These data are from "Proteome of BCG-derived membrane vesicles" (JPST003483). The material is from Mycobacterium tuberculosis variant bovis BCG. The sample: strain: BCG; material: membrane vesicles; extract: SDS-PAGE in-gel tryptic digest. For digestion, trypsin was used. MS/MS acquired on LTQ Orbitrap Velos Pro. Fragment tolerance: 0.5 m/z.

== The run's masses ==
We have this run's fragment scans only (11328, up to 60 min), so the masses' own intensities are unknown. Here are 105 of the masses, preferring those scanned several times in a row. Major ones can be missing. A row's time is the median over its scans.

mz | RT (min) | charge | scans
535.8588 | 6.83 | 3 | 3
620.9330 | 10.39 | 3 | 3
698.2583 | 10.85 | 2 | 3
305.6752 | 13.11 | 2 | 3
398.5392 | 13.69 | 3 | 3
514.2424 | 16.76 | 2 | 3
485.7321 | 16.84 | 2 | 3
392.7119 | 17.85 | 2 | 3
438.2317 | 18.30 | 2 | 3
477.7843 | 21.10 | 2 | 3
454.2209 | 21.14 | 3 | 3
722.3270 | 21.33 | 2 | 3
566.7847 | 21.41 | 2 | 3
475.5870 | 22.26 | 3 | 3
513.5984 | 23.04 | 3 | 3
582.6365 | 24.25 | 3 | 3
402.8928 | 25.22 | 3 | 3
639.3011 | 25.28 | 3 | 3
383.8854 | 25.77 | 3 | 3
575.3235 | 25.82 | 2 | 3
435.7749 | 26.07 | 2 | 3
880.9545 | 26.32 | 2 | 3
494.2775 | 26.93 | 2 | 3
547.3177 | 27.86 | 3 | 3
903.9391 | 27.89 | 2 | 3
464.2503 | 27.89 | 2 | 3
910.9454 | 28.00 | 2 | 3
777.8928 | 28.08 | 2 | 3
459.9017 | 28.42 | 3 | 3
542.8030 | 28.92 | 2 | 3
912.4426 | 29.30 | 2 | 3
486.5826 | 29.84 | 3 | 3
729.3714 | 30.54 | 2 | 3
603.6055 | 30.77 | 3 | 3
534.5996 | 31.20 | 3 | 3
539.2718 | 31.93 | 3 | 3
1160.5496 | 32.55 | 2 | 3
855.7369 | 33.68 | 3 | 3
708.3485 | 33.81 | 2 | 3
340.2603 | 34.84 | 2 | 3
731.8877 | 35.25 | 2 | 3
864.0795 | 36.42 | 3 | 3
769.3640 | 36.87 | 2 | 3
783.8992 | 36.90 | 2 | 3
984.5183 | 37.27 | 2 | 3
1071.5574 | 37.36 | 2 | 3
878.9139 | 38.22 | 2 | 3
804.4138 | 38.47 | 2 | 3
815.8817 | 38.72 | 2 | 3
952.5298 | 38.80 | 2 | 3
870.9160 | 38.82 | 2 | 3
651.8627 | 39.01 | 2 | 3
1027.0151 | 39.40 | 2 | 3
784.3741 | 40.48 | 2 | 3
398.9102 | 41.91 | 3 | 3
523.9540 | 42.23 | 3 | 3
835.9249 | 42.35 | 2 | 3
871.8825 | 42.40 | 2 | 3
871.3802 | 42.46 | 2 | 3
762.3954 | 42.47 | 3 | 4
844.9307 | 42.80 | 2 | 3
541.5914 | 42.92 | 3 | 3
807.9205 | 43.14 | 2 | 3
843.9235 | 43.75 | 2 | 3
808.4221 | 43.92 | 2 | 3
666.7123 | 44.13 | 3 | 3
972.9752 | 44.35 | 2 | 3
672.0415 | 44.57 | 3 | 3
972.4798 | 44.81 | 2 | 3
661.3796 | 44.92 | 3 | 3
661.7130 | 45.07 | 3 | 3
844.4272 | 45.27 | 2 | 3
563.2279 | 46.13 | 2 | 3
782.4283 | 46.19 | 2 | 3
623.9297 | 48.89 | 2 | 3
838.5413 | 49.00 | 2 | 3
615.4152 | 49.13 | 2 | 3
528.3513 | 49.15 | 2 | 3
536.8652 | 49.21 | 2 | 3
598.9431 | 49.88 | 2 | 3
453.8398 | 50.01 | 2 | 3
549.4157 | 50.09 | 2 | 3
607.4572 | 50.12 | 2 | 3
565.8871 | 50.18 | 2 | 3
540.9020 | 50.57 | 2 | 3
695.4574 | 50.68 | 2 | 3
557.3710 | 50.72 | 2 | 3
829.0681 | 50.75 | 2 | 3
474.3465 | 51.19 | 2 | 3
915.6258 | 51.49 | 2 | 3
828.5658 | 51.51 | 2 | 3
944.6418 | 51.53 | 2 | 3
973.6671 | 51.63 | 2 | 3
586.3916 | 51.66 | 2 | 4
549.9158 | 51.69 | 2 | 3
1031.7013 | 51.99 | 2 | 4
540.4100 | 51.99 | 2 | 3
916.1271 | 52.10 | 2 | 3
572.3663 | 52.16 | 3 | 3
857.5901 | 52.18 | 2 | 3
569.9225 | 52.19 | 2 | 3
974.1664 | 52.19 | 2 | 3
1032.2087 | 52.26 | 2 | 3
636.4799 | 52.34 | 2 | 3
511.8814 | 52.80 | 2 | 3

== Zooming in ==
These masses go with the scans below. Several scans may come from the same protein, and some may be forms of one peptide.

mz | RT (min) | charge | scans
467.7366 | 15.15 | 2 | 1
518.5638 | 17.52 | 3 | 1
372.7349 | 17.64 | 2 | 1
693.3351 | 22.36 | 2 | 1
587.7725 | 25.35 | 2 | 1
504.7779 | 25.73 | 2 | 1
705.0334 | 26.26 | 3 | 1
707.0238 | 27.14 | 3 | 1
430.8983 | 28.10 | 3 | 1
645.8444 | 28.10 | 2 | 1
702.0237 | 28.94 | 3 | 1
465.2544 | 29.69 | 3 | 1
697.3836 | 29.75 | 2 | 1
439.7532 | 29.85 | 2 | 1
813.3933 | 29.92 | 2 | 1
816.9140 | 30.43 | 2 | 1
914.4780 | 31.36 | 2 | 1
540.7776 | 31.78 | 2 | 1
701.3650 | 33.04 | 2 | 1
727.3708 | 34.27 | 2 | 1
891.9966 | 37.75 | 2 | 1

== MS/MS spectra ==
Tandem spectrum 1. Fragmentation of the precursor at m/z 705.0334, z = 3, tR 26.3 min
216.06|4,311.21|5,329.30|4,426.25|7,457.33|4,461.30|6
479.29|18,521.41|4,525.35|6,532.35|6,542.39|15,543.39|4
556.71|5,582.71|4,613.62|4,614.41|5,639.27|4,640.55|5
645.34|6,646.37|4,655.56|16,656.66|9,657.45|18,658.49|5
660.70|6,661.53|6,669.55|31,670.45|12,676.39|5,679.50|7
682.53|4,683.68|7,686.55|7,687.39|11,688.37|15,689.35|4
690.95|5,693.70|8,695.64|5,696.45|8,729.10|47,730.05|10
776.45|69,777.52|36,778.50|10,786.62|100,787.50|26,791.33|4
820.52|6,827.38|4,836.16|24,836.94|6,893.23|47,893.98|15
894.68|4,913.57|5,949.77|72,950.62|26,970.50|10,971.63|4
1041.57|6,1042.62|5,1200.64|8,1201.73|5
Peak annotations: y5 (461.30) | y6 (532.35) | y7 (679.50) | y8 (776.45) | y9 (913.57) | y9(2+) (457.33) | y10 (970.50) | y11 (1041.57) | y11(2+) (521.41) | y16(2+) (729.10) | y17(2+) (786.62) | y18(2+) (836.16) | y19(2+) (893.23) | y20(2+) (949.77) | b2 (216.06) | b3 (329.30) | b5 (542.39) | b6 (657.45) | b13 (1200.64) | b14(2+) (669.55) | b15(3+) (479.29) | b3-H2O (311.21) | b4-NH3 (426.25) | b5-NH3 (525.35) | b7-H2O (696.45) | b5 iso1 (543.39) | b6 iso1 (658.49) | y8 iso1 (777.52) | y10 iso1 (971.63) | y11 iso1 (1042.62) | b13 iso1 (1201.73)
Top candidate: SKLNVN(deam)GSSLAAGHPFAATGGR - 0.95

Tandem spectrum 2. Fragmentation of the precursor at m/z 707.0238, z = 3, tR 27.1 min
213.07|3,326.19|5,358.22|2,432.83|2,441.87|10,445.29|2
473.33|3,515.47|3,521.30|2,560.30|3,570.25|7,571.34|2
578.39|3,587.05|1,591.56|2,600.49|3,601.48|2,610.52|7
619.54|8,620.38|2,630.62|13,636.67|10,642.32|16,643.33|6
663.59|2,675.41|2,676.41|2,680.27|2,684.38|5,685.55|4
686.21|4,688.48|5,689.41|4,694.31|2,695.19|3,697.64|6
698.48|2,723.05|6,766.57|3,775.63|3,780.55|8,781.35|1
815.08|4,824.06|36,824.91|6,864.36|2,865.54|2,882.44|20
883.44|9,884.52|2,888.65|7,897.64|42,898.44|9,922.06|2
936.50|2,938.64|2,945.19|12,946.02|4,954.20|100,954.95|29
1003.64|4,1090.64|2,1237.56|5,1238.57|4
Peak annotations: y3 (358.22) | y5 (570.25) | y6 (684.38) | y8 (882.44) | y8(2+) (441.87) | y13(2+) (723.05) | y14(2+) (780.55) | y16(2+) (897.64) | y17(2+) (954.20) | y17(3+) (636.67) | y18(2+) (1003.64) | b2 (213.07) | b3 (326.19) | b5 (560.30) | b10 (1090.64) | b11 (1237.56) | b11(2+) (619.54) | y17-H2O(2+) (945.19) | a4 (445.29) | b15(2+) or y15(2+) (824.06) | y5 iso1 (571.34) | y8 iso1 (883.44) | b11 iso1 (1238.57)
Top candidate: IVLFSDGKETM(ox)PTNPDNPK - 0.90

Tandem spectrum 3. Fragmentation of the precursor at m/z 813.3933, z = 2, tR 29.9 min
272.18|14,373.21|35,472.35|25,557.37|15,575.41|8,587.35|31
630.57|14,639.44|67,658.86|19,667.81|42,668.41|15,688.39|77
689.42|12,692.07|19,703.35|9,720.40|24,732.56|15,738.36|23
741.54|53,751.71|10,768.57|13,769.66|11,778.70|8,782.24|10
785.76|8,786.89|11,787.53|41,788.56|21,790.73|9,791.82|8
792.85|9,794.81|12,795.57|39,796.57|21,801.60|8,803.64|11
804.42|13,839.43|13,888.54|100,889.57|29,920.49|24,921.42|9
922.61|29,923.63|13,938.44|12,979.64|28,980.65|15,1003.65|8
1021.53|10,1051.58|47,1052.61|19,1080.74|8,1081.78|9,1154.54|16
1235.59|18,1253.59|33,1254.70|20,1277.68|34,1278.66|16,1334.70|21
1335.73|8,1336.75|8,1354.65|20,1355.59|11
Peak annotations: y2 (272.18) | y3 (373.21) | y4 (472.35) | y5 (587.35) | y6 (688.39) | y7 (787.53) | y8 (888.54) | y9 (1051.58) | y11 (1277.68) | y11(2+) (639.44) | y12 (1334.70) | y12(2+) (667.81) | y13(2+) (741.54) | b6 (575.41) | b7 (738.36) | b8 (839.43) | b9 (938.44) | b11 (1154.54) | b12 (1253.59) | b13 (1354.65) | b6-H2O (557.37) | b7-H2O (720.40) | b9-H2O (920.49) | b10-H2O (1021.53) | b12-H2O (1235.59) | precursor-H2O(2+) (804.42) | y6 iso1 (689.42) | y7 iso1 (788.56) | y8 iso1 (889.57) | b9-H2O iso1 (921.42) | y9 iso1 (1052.61) | b12 iso1 (1254.70) | y11 iso1 (1278.66) | y12 iso1 (1335.73) | b13 iso1 (1355.59)
Top candidate: SGFGPEYTVTDVTPR - 0.99

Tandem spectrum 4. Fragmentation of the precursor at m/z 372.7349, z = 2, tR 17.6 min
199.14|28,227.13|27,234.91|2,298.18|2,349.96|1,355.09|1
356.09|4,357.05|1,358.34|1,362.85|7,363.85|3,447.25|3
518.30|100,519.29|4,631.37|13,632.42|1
Peak annotations: y4 (447.25) | y5 (518.30) | y6 (631.37) | b2 (227.13) | b3 (298.18) | a2 (199.14) | y5 iso1 (519.29) | y6 iso1 (632.42)
Top candidate: ILAQTAK - 0.98

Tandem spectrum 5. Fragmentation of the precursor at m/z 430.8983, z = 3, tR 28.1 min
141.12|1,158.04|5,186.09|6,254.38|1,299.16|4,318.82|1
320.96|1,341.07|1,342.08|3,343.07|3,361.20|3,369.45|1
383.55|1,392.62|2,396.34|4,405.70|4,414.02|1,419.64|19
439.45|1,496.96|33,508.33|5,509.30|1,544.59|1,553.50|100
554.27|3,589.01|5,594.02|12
Peak annotations: y3 (361.20) | y4 (508.33) | y8(2+) (496.96) | y9(2+) (553.50) | y10(2+) (589.01) | b2 (186.09) | b3 (299.16) | y4 iso1 (509.30)
Top candidate: NALDKLQFADR - 0.99

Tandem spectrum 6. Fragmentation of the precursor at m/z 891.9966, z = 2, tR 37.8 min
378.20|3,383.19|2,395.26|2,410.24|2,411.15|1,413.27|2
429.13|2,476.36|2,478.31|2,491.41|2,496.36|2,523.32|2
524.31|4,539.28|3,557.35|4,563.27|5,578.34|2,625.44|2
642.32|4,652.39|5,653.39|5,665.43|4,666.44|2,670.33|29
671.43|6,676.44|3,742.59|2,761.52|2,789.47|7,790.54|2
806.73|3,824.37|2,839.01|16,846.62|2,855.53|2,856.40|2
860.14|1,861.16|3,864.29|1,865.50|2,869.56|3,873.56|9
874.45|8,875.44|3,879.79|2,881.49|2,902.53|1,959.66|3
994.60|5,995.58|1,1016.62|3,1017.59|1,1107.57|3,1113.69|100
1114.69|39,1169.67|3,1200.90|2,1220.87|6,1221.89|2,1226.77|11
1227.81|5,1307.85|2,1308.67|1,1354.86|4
Peak annotations: y4 (476.36) | y5 (563.27) | y6 (676.44) | y7 (789.47) | y9 (959.66) | y10 (1016.62) | y11 (1113.69) | y12 (1226.77) | y13 (1354.86) | b6 (670.33) | b9 (881.49) | b10 (994.60) | b11 (1107.57) | b12 (1220.87) | b5-H2O (539.28) | b6-H2O (652.39) | b6-NH3 (653.39) | a6 (642.32) | b6 iso1 (671.43) | y7 iso1 (790.54) | b10 iso1 (995.58) | y10 iso1 (1017.59) | y11 iso1 (1114.69) | b12 iso1 (1221.89) | y12 iso1 (1227.81)
Top candidate: GLEEQLPGGILLSTVEK - 0.99

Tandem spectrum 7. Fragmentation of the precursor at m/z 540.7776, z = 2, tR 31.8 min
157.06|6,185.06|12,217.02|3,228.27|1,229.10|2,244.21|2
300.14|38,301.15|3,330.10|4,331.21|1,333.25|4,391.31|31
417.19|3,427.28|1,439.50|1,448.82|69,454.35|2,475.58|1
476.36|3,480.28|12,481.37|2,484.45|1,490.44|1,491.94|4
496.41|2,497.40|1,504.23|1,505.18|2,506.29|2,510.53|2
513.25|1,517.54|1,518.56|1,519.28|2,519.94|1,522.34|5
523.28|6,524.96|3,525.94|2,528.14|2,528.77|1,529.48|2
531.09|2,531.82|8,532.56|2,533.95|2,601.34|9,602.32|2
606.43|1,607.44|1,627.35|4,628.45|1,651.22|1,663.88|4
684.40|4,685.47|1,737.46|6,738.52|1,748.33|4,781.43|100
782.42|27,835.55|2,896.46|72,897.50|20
Peak annotations: y3 (333.25) | y4 (480.28) | y5 (627.35) | y6 (684.40) | y7 (781.43) | y7(2+) (391.31) | y8 (896.46) | y8(2+) (448.82) | b2 (185.06) | b3 (300.14) | b5 (454.35) | b6 (601.34) | b7 (748.33) | y2-NH3 (229.10) | precursor-H2O(2+) (531.82) | y4 iso1 (481.37) | b6 iso1 (602.32) | y5 iso1 (628.45) | y6 iso1 (685.47) | y7 iso1 (782.42) | y8 iso1 (897.50)
Top candidate: AIDPGFFSAR - 0.99

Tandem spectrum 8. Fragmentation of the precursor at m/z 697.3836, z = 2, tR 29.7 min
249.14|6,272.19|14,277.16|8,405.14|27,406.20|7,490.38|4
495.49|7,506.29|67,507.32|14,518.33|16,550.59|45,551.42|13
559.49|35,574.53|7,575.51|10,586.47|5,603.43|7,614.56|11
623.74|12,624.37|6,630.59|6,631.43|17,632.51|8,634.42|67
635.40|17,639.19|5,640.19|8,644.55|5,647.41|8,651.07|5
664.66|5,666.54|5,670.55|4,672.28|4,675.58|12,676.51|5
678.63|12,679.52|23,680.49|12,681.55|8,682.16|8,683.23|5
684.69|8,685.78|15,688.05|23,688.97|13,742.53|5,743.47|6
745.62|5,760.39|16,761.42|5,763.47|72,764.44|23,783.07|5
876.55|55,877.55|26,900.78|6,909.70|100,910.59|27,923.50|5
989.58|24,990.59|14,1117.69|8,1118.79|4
Peak annotations: y4 (506.29) | y5 (634.42) | y6 (763.47) | y7 (876.55) | y8 (989.58) | y8(2+) (495.49) | y9 (1117.69) | y9(2+) (559.49) | b2 (277.16) | b3 (405.14) | b4 (518.33) | b5 (631.43) | b6 (760.39) | y9-H2O(2+) (550.59) | b6-H2O (742.53) | b6-NH3 (743.47) | a2 (249.14) | a4 (490.38) | a5 (603.43) | b3 iso1 (406.20) | y4 iso1 (507.32) | b5 iso1 (632.51) | y5 iso1 (635.40) | b6 iso1 (761.42) | y6 iso1 (764.44) | y7 iso1 (877.55) | y8 iso1 (990.59) | y9 iso1 (1118.79)
Top candidate: FEQLLEKPFSR - 0.90

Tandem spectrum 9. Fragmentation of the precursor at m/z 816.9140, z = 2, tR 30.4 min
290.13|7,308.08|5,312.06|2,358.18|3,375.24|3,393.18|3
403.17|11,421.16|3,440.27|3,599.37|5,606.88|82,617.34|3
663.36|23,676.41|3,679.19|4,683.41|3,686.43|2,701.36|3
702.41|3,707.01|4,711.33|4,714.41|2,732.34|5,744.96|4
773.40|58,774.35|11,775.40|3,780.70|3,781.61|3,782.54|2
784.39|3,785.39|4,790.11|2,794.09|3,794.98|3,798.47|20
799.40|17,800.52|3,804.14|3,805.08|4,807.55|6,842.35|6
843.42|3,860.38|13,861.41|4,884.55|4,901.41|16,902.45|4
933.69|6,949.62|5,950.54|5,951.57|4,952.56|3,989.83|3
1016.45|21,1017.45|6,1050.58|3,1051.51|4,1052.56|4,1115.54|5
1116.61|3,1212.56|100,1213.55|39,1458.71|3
Peak annotations: y6 (676.41) | y7 (773.40) | y8 (901.41) | y9 (1016.45) | y10 (1115.54) | y11 (1212.56) | y11(2+) (606.88) | y12(2+) (663.36) | y13(2+) (707.01) | b3 (308.08) | b4 (421.16) | b6 (617.34) | b7 (732.34) | b8 (860.38) | b14 (1458.71) | b3-H2O (290.13) | b4-H2O (403.17) | b6-H2O (599.37) | b7-H2O (714.41) | b8-H2O (842.35) | a4 (393.18) | y7 iso1 (774.35) | b8 iso1 (861.41) | y8 iso1 (902.45) | y9 iso1 (1017.45) | y10 iso1 (1116.61) | y11 iso1 (1213.55)
Top candidate: GYSLPVDQPSSDVLR - 0.99

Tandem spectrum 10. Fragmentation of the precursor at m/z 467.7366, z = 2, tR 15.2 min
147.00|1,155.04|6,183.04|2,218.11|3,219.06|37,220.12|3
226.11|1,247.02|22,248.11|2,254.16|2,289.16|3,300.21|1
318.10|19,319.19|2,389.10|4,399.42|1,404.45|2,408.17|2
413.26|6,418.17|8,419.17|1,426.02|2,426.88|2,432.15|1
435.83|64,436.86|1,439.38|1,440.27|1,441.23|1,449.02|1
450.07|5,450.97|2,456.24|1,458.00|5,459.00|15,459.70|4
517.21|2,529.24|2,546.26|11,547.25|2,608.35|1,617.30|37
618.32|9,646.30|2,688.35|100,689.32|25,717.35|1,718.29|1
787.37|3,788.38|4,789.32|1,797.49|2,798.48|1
Peak annotations: y2 (218.11) | y3 (289.16) | y4 (418.17) | y5 (546.26) | y6 (617.30) | y7 (688.35) | y8 (787.37) | b2 (247.02) | b3 (318.10) | b4 (389.10) | b5 (517.21) | b8 (788.38) | a2 (219.06) | precursor-H2O(2+) (459.00) | y4 iso1 (419.17) | y5 iso1 (547.25) | y6 iso1 (618.32) | y7 iso1 (689.32) | b8 iso1 (789.32)
Top candidate: M(ox)VAAQEAAK - 0.99

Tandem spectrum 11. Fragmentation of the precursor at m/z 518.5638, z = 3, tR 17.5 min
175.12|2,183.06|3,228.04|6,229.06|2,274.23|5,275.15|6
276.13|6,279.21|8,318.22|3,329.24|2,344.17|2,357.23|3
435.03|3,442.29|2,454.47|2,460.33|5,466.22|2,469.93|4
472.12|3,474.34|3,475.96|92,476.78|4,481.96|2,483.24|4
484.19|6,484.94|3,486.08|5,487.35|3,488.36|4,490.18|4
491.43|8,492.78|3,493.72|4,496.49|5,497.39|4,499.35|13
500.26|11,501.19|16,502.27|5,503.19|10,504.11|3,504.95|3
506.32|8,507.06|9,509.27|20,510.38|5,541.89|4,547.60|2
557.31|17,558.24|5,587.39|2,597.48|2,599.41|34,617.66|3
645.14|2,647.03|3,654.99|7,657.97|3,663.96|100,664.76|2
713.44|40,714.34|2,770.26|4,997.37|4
Peak annotations: y1 (175.12) | y2 (276.13) | y4 (460.33) | y5 (557.31) | y9(2+) (484.19) | y10(2+) (541.89) | y11(2+) (599.41) | y12(2+) (663.96) | y13(2+) (713.44) | y13(3+) (475.96) | b3 (228.04) | b4 (357.23) | b5 (472.12) | b10 (997.37) | b10(2+) (499.35) | y5 iso1 (558.24)
Top candidate: GAVEDDSHADPPSTR - 0.99

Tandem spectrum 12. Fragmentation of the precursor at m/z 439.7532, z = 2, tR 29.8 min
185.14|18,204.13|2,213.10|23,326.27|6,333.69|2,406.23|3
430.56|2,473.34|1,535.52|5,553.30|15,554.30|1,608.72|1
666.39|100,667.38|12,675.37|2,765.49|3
Peak annotations: y2 (204.13) | y4 (406.23) | y5 (553.30) | y6 (666.39) | y7 (765.49) | b2 (213.10) | b3 (326.27) | b4 (473.34) | b6 (675.37) | a2 (185.14) | y5 iso1 (554.30) | y6 iso1 (667.38)
Top candidate: IVLFSDGK - 0.99

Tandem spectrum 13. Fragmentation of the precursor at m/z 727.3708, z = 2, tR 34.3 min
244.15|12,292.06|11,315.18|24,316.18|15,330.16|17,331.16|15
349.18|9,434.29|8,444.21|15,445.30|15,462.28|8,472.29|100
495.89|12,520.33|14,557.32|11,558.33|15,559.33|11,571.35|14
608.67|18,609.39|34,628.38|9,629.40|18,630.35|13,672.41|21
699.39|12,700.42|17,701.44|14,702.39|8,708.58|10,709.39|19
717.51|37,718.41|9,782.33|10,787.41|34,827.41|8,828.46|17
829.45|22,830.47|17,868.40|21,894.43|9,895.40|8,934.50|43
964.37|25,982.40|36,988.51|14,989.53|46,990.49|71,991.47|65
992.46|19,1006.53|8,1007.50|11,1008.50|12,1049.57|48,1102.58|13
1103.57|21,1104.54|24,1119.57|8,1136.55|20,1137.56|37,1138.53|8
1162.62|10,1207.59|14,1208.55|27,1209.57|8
Peak annotations: y4 (472.29) | y5 (571.35) | y6 (672.41) | y7 (787.41) | y8 (934.50) | y9 (1049.57) | y10 (1162.62) | b3 (292.06) | b5 (520.33) | b7 (782.33) | b9 (982.40) | y2-H2O (244.15) | b9-H2O (964.37)
Top candidate: YGALDFDTVPLSR - 0.99

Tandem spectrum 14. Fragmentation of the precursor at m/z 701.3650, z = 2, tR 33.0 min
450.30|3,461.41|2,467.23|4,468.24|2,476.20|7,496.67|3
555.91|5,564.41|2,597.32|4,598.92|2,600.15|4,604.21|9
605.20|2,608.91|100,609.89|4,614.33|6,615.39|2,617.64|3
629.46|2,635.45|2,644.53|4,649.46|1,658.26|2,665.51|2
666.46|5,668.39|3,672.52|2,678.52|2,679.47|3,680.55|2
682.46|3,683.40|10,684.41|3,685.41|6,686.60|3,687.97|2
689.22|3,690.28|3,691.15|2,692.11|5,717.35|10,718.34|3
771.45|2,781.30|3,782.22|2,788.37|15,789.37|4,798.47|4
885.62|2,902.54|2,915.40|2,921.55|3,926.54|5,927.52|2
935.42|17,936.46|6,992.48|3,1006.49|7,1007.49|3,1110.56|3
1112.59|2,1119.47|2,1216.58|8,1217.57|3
Peak annotations: y4 (476.20) | y5 (604.21) | y6 (717.35) | y7 (788.37) | y8 (935.42) | y9 (1006.49) | y11 (1216.58) | y11(2+) (608.91) | b5 (467.23) | b6 (614.33) | b7 (685.41) | b8 (798.47) | b9 (926.54) | b11 (1112.59) | b5-NH3 (450.30) | b6-NH3 (597.32) | b7-NH3 (668.39) | y5 iso1 (605.20) | b6 iso1 (615.39) | b7 iso1 (686.60) | y6 iso1 (718.34) | y7 iso1 (789.37) | b9 iso1 (927.52) | y8 iso1 (936.46) | y9 iso1 (1007.49) | y11 iso1 (1217.57)
Top candidate: NAPLAFALQDADR - 0.99

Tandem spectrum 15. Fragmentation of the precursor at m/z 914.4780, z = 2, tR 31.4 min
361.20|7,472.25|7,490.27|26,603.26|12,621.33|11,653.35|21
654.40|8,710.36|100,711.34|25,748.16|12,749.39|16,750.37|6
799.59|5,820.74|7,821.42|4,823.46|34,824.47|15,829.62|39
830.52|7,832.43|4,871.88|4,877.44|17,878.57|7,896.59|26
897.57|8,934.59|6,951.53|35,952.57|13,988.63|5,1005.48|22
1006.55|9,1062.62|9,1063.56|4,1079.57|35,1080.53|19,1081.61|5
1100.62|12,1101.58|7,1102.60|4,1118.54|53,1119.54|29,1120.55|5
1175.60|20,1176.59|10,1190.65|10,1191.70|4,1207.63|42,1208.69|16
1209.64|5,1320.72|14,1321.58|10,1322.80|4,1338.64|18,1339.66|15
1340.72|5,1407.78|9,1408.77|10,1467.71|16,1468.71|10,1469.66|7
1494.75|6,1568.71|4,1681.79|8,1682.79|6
Peak annotations: y3 (361.20) | y5 (653.35) | y6 (710.36) | y7 (823.46) | y8 (951.53) | y9 (1079.57) | y10 (1207.63) | y11 (1320.72) | y12 (1407.78) | y13 (1494.75) | y13(2+) (748.16) | y14(2+) (829.62) | b6 (621.33) | b7 (749.39) | b8 (877.44) | b9 (1005.48) | b10 (1118.54) | b11 (1175.60) | b12 (1338.64) | b13 (1467.71) | b14 (1568.71) | b15 (1681.79) | y4-H2O (472.25) | y8-NH3 (934.59) | y9-NH3 (1062.62) | y10-NH3 (1190.65) | b6-H2O (603.26) | b10-H2O (1100.62) | y4 or b5-H2O (490.27) | y5 iso1 (654.40) | y6 iso1 (711.34) | b7 iso1 (750.37) | y7 iso1 (824.47) | b8 iso1 (878.57) | y8 iso1 (952.57) | b9 iso1 (1006.55) | y9-NH3 iso1 (1063.56) | y9 iso1 (1080.53) | b10 iso1 (1119.54) | b11 iso1 (1176.59) | y10-NH3 iso1 (1191.70) | y10 iso1 (1208.69) | y11 iso1 (1321.58) | b12 iso1 (1339.66) | y12 iso1 (1408.77) | b13 iso1 (1468.71) | b15 iso1 (1682.79)
Top candidate: AVYSSLQQQIGYETIK - 0.99

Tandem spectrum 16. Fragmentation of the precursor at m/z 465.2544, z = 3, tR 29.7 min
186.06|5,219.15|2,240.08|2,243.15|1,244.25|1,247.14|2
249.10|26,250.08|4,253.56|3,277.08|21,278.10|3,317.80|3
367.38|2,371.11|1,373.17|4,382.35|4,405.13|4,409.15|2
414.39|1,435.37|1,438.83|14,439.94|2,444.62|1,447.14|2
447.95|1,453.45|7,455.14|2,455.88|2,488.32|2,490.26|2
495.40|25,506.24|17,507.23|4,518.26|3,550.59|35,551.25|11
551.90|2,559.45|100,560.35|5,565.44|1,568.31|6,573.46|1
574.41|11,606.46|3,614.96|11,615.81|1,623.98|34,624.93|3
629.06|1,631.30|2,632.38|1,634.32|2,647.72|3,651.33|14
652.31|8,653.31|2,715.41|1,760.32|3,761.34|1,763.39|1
The same neutral mass as scan 8, in a different charge state and at about the same time. Recurring here: scan 8's b2, b3, b4, b5, b6, y4, y8(2+) and y9(2+).
Peak annotations: y4 (506.24) | y4(2+) (253.56) | y5(2+) (317.80) | y6(2+) (382.35) | y7(2+) (438.83) | y8(2+) (495.40) | y9(2+) (559.45) | y10(2+) (623.98) | b2 (277.08) | b3 (405.13) | b4 (518.26) | b5 (631.30) | b6 (760.32) | y10-H2O(2+) (614.96) | a2 (249.10) | y4 iso1 (507.23) | b5 iso1 (632.38) | b6 iso1 (761.34)
Top candidate: FEQLLEKPFSR - 0.99

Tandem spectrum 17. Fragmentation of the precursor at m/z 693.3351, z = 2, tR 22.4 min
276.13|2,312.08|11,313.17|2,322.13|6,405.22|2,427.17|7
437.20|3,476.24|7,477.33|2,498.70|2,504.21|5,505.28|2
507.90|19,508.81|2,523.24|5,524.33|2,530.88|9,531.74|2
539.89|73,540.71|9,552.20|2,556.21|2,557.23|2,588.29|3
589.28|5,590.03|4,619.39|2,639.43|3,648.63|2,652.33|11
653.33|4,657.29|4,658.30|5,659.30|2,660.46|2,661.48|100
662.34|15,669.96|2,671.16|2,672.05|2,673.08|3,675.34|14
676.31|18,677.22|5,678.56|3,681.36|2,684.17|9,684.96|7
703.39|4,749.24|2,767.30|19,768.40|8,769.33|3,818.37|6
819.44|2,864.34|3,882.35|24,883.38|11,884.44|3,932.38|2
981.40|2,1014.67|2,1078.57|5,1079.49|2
Peak annotations: y4 (523.24) | y5 (652.33) | y6 (767.30) | y7 (882.35) | y8 (981.40) | y9 (1078.57) | y9(2+) (539.89) | y10(2+) (589.28) | b5 (504.21) | y7-H2O (864.34) | y9-H2O(2+) (530.88) | a5 (476.24) | precursor-H2O(2+) (684.17) | y4 iso1 (524.33) | y5 iso1 (653.33) | y6 iso1 (768.40) | y7 iso1 (883.38) | y9 iso1 (1079.49)
Top candidate: (pyro)-QPVPVDDETM(ox)KK - 0.99

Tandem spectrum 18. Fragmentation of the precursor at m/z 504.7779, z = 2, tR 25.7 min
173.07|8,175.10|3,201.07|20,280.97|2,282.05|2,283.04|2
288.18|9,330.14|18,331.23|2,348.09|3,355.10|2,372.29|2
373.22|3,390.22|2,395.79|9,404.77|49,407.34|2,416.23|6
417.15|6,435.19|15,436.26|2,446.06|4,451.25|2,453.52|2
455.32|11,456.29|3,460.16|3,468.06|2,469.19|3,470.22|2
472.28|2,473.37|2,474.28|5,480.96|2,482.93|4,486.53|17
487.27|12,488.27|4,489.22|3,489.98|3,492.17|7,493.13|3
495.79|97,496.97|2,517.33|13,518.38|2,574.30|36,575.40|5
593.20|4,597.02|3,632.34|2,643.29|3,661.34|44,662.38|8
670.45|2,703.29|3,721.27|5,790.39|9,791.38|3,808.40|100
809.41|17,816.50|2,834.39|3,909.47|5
Peak annotations: y1 (175.10) | y2 (288.18) | y3 (416.23) | y4 (517.33) | y5 (574.30) | y6 (661.34) | y7 (808.40) | y7(2+) (404.77) | y8 (909.47) | y8(2+) (455.32) | b2 (201.07) | b3 (348.09) | b4 (435.19) | b5 (492.17) | b6 (593.20) | b7 (721.27) | b8 (834.39) | y6-H2O (643.29) | y7-H2O (790.39) | y7-H2O(2+) (395.79) | b3-H2O (330.14) | b5-H2O (474.28) | b7-H2O (703.29) | a2 (173.07) | precursor-H2O(2+) (495.79) | b4 iso1 (436.26) | y4 iso1 (518.38) | y6 iso1 (662.38) | y7 iso1 (809.41)
Top candidate: VTFSGTQLR - 0.99

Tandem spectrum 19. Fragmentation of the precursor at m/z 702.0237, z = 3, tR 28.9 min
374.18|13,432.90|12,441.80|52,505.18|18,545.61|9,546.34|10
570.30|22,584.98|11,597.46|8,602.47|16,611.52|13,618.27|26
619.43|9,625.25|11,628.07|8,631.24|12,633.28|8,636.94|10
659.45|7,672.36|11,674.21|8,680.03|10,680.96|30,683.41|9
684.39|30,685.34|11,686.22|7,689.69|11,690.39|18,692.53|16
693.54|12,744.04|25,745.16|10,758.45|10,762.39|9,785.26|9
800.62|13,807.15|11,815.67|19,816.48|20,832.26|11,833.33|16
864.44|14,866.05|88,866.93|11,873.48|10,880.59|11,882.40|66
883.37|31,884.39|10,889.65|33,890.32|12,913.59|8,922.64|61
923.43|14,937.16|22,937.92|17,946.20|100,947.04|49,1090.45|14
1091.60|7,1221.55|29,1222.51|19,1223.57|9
Peak annotations: y5 (570.30) | y6 (684.39) | y7 (785.26) | y8 (882.40) | y8(2+) (441.80) | y16(2+) (889.65) | y17(2+) (946.20) | y17(3+) (631.24) | b10 (1090.45) | b11 (1221.55) | b11(2+) (611.52) | b16(2+) (873.48) | b11-H2O(2+) (602.47) | y8-H2O or b16-H2O(2+) (864.44) | y6 iso1 (685.34) | y8 iso1 (883.37) | b10 iso1 (1091.60) | b11 iso1 (1222.51)
Top candidate: IVLFSDGKETMPTNPDNPK as its M+1 isotope - 0.99

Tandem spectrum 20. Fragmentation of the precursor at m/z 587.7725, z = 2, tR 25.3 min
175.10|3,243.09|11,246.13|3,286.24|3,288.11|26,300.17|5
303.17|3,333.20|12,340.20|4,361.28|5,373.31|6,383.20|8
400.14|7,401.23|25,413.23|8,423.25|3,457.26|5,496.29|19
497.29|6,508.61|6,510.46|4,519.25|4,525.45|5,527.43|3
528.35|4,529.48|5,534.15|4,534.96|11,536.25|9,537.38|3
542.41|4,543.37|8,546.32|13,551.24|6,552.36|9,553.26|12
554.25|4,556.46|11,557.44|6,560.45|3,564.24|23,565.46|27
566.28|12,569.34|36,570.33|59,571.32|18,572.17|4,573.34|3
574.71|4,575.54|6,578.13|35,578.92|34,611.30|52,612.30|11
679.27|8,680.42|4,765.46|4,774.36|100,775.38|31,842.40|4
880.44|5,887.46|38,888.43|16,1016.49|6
Peak annotations: y1 (175.10) | y2 (246.13) | y3 (333.20) | y4 (496.29) | y5 (611.30) | y6 (774.36) | y7 (887.46) | y8 (1016.49) | b3 (288.11) | b4 (401.23) | b5 (564.24) | b6 (679.27) | b7 (842.40) | b4-H2O (383.20) | b5-H2O (546.32) | a4 (373.31) | a5 (536.25) | y4 iso1 (497.29) | y5 iso1 (612.30) | b6 iso1 (680.42) | y6 iso1 (775.38) | y7 iso1 (888.43)
Top candidate: TGELYDYSAR - 0.99

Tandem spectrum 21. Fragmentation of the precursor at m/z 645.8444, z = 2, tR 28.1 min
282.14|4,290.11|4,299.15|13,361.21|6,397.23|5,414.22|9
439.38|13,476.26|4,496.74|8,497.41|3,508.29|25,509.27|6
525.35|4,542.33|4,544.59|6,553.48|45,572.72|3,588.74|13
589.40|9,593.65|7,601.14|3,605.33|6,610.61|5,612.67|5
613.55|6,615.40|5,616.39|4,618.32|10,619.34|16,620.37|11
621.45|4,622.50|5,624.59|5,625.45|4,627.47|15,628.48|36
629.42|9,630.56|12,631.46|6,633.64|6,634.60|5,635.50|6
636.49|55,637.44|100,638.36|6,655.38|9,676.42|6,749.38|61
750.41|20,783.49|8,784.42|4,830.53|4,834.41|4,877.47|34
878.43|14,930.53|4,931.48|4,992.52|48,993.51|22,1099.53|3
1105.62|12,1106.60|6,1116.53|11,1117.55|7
The same neutral mass as scan 5, at another charge and at about the same time. Shared peaks include scan 5's b3, y3, y4, y8(2+), y9(2+) and y10(2+).
Peak annotations: y2 (290.11) | y3 (361.21) | y4 (508.29) | y6 (749.38) | y7 (877.47) | y7(2+) (439.38) | y8 (992.52) | y8(2+) (496.74) | y9 (1105.62) | y9(2+) (553.48) | y10(2+) (588.74) | b3 (299.15) | b4 (414.22) | b5 (542.33) | b6 (655.38) | b7 (783.49) | b8 (930.53) | b10 (1116.53) | y5-H2O (618.32) | y5-NH3 (619.34) | b3-NH3 (282.14) | b4-NH3 (397.23) | b5-NH3 (525.35) | b10-NH3 (1099.53) | y4 iso1 (509.27) | y6 iso1 (750.41) | b7 iso1 (784.42) | y7 iso1 (878.43) | y8 iso1 (993.51) | y9 iso1 (1106.60) | b10 iso1 (1117.55)
Top candidate: NALDKLQFADR - 0.99

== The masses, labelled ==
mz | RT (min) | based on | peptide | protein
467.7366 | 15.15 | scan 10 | M(ox)VAAQEAAK | Rv1481
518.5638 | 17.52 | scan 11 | GAVEDDSHADPPSTR | chaA
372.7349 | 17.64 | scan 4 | ILAQTAK | fadI
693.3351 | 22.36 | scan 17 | (pyro)-QPVPVDDETM(ox)KK | Rv1481
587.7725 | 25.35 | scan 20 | TGELYDYSAR | Conserved exported protein of uncharacterized function (A0A045IMK5)
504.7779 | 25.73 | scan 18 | VTFSGTQLR | Conserved exported protein of uncharacterized function (A0A045IMK5)
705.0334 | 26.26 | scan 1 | SKLNVN(deam)GSSLAAGHPFAATGGR | fadI
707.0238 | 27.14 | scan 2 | IVLFSDGKETM(ox)PTNPDNPK | Rv1481
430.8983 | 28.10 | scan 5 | NALDKLQFADR | Rv1481
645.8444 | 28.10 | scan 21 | NALDKLQFADR | Rv1481
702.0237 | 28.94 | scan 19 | IVLFSDGKETMPTNPDNPK as its M+1 isotope | Rv1481
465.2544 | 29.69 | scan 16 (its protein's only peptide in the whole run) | FEQLLEKPFSR | dipZ (rests on one peptide)
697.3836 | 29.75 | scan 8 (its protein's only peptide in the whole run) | FEQLLEKPFSR | dipZ (rests on one peptide)
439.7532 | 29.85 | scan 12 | IVLFSDGK | Rv1481
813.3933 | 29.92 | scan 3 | SGFGPEYTVTDVTPR | Conserved exported protein of uncharacterized function (A0A045IMK5)
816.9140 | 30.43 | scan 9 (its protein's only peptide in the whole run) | GYSLPVDQPSSDVLR | Membrane or exported protein (A0A654TWZ8) (rests on one peptide)
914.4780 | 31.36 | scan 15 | AVYSSLQQQIGYETIK | Rv1481
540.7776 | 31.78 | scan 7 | AIDPGFFSAR | Conserved exported protein of uncharacterized function (A0A045IMK5)
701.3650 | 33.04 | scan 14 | NAPLAFALQDADR | menD
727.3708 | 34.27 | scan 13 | YGALDFDTVPLSR | DUF2567 domain-containing protein (A0A045KJR9)
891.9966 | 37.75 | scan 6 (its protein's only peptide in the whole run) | GLEEQLPGGILLSTVEK | nuoB (rests on one peptide)

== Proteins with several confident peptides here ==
- Scans 1 and 4: 2 peptides of 3-ketoacyl-CoA thiolase (fadI, A0A045GLW2). These scans cover residues 377-405 of its 440 residues.
- Scans 2, 5, 10, 12, 15, 17, 19 and 21: 6 peptides of UPF0353 protein Rv1481 (Rv1481, P9WFJ7). These scans cover residues 119-127, 163-173, 205-223, 258-269 and 289-304 of its 335 residues.
- Scans 3, 7, 18 and 20: 4 peptides of Conserved exported protein of uncharacterized function (A4S10_01062, A0A045IMK5). These scans cover residues 72-96, 161-169 and 202-211 of its 252 residues.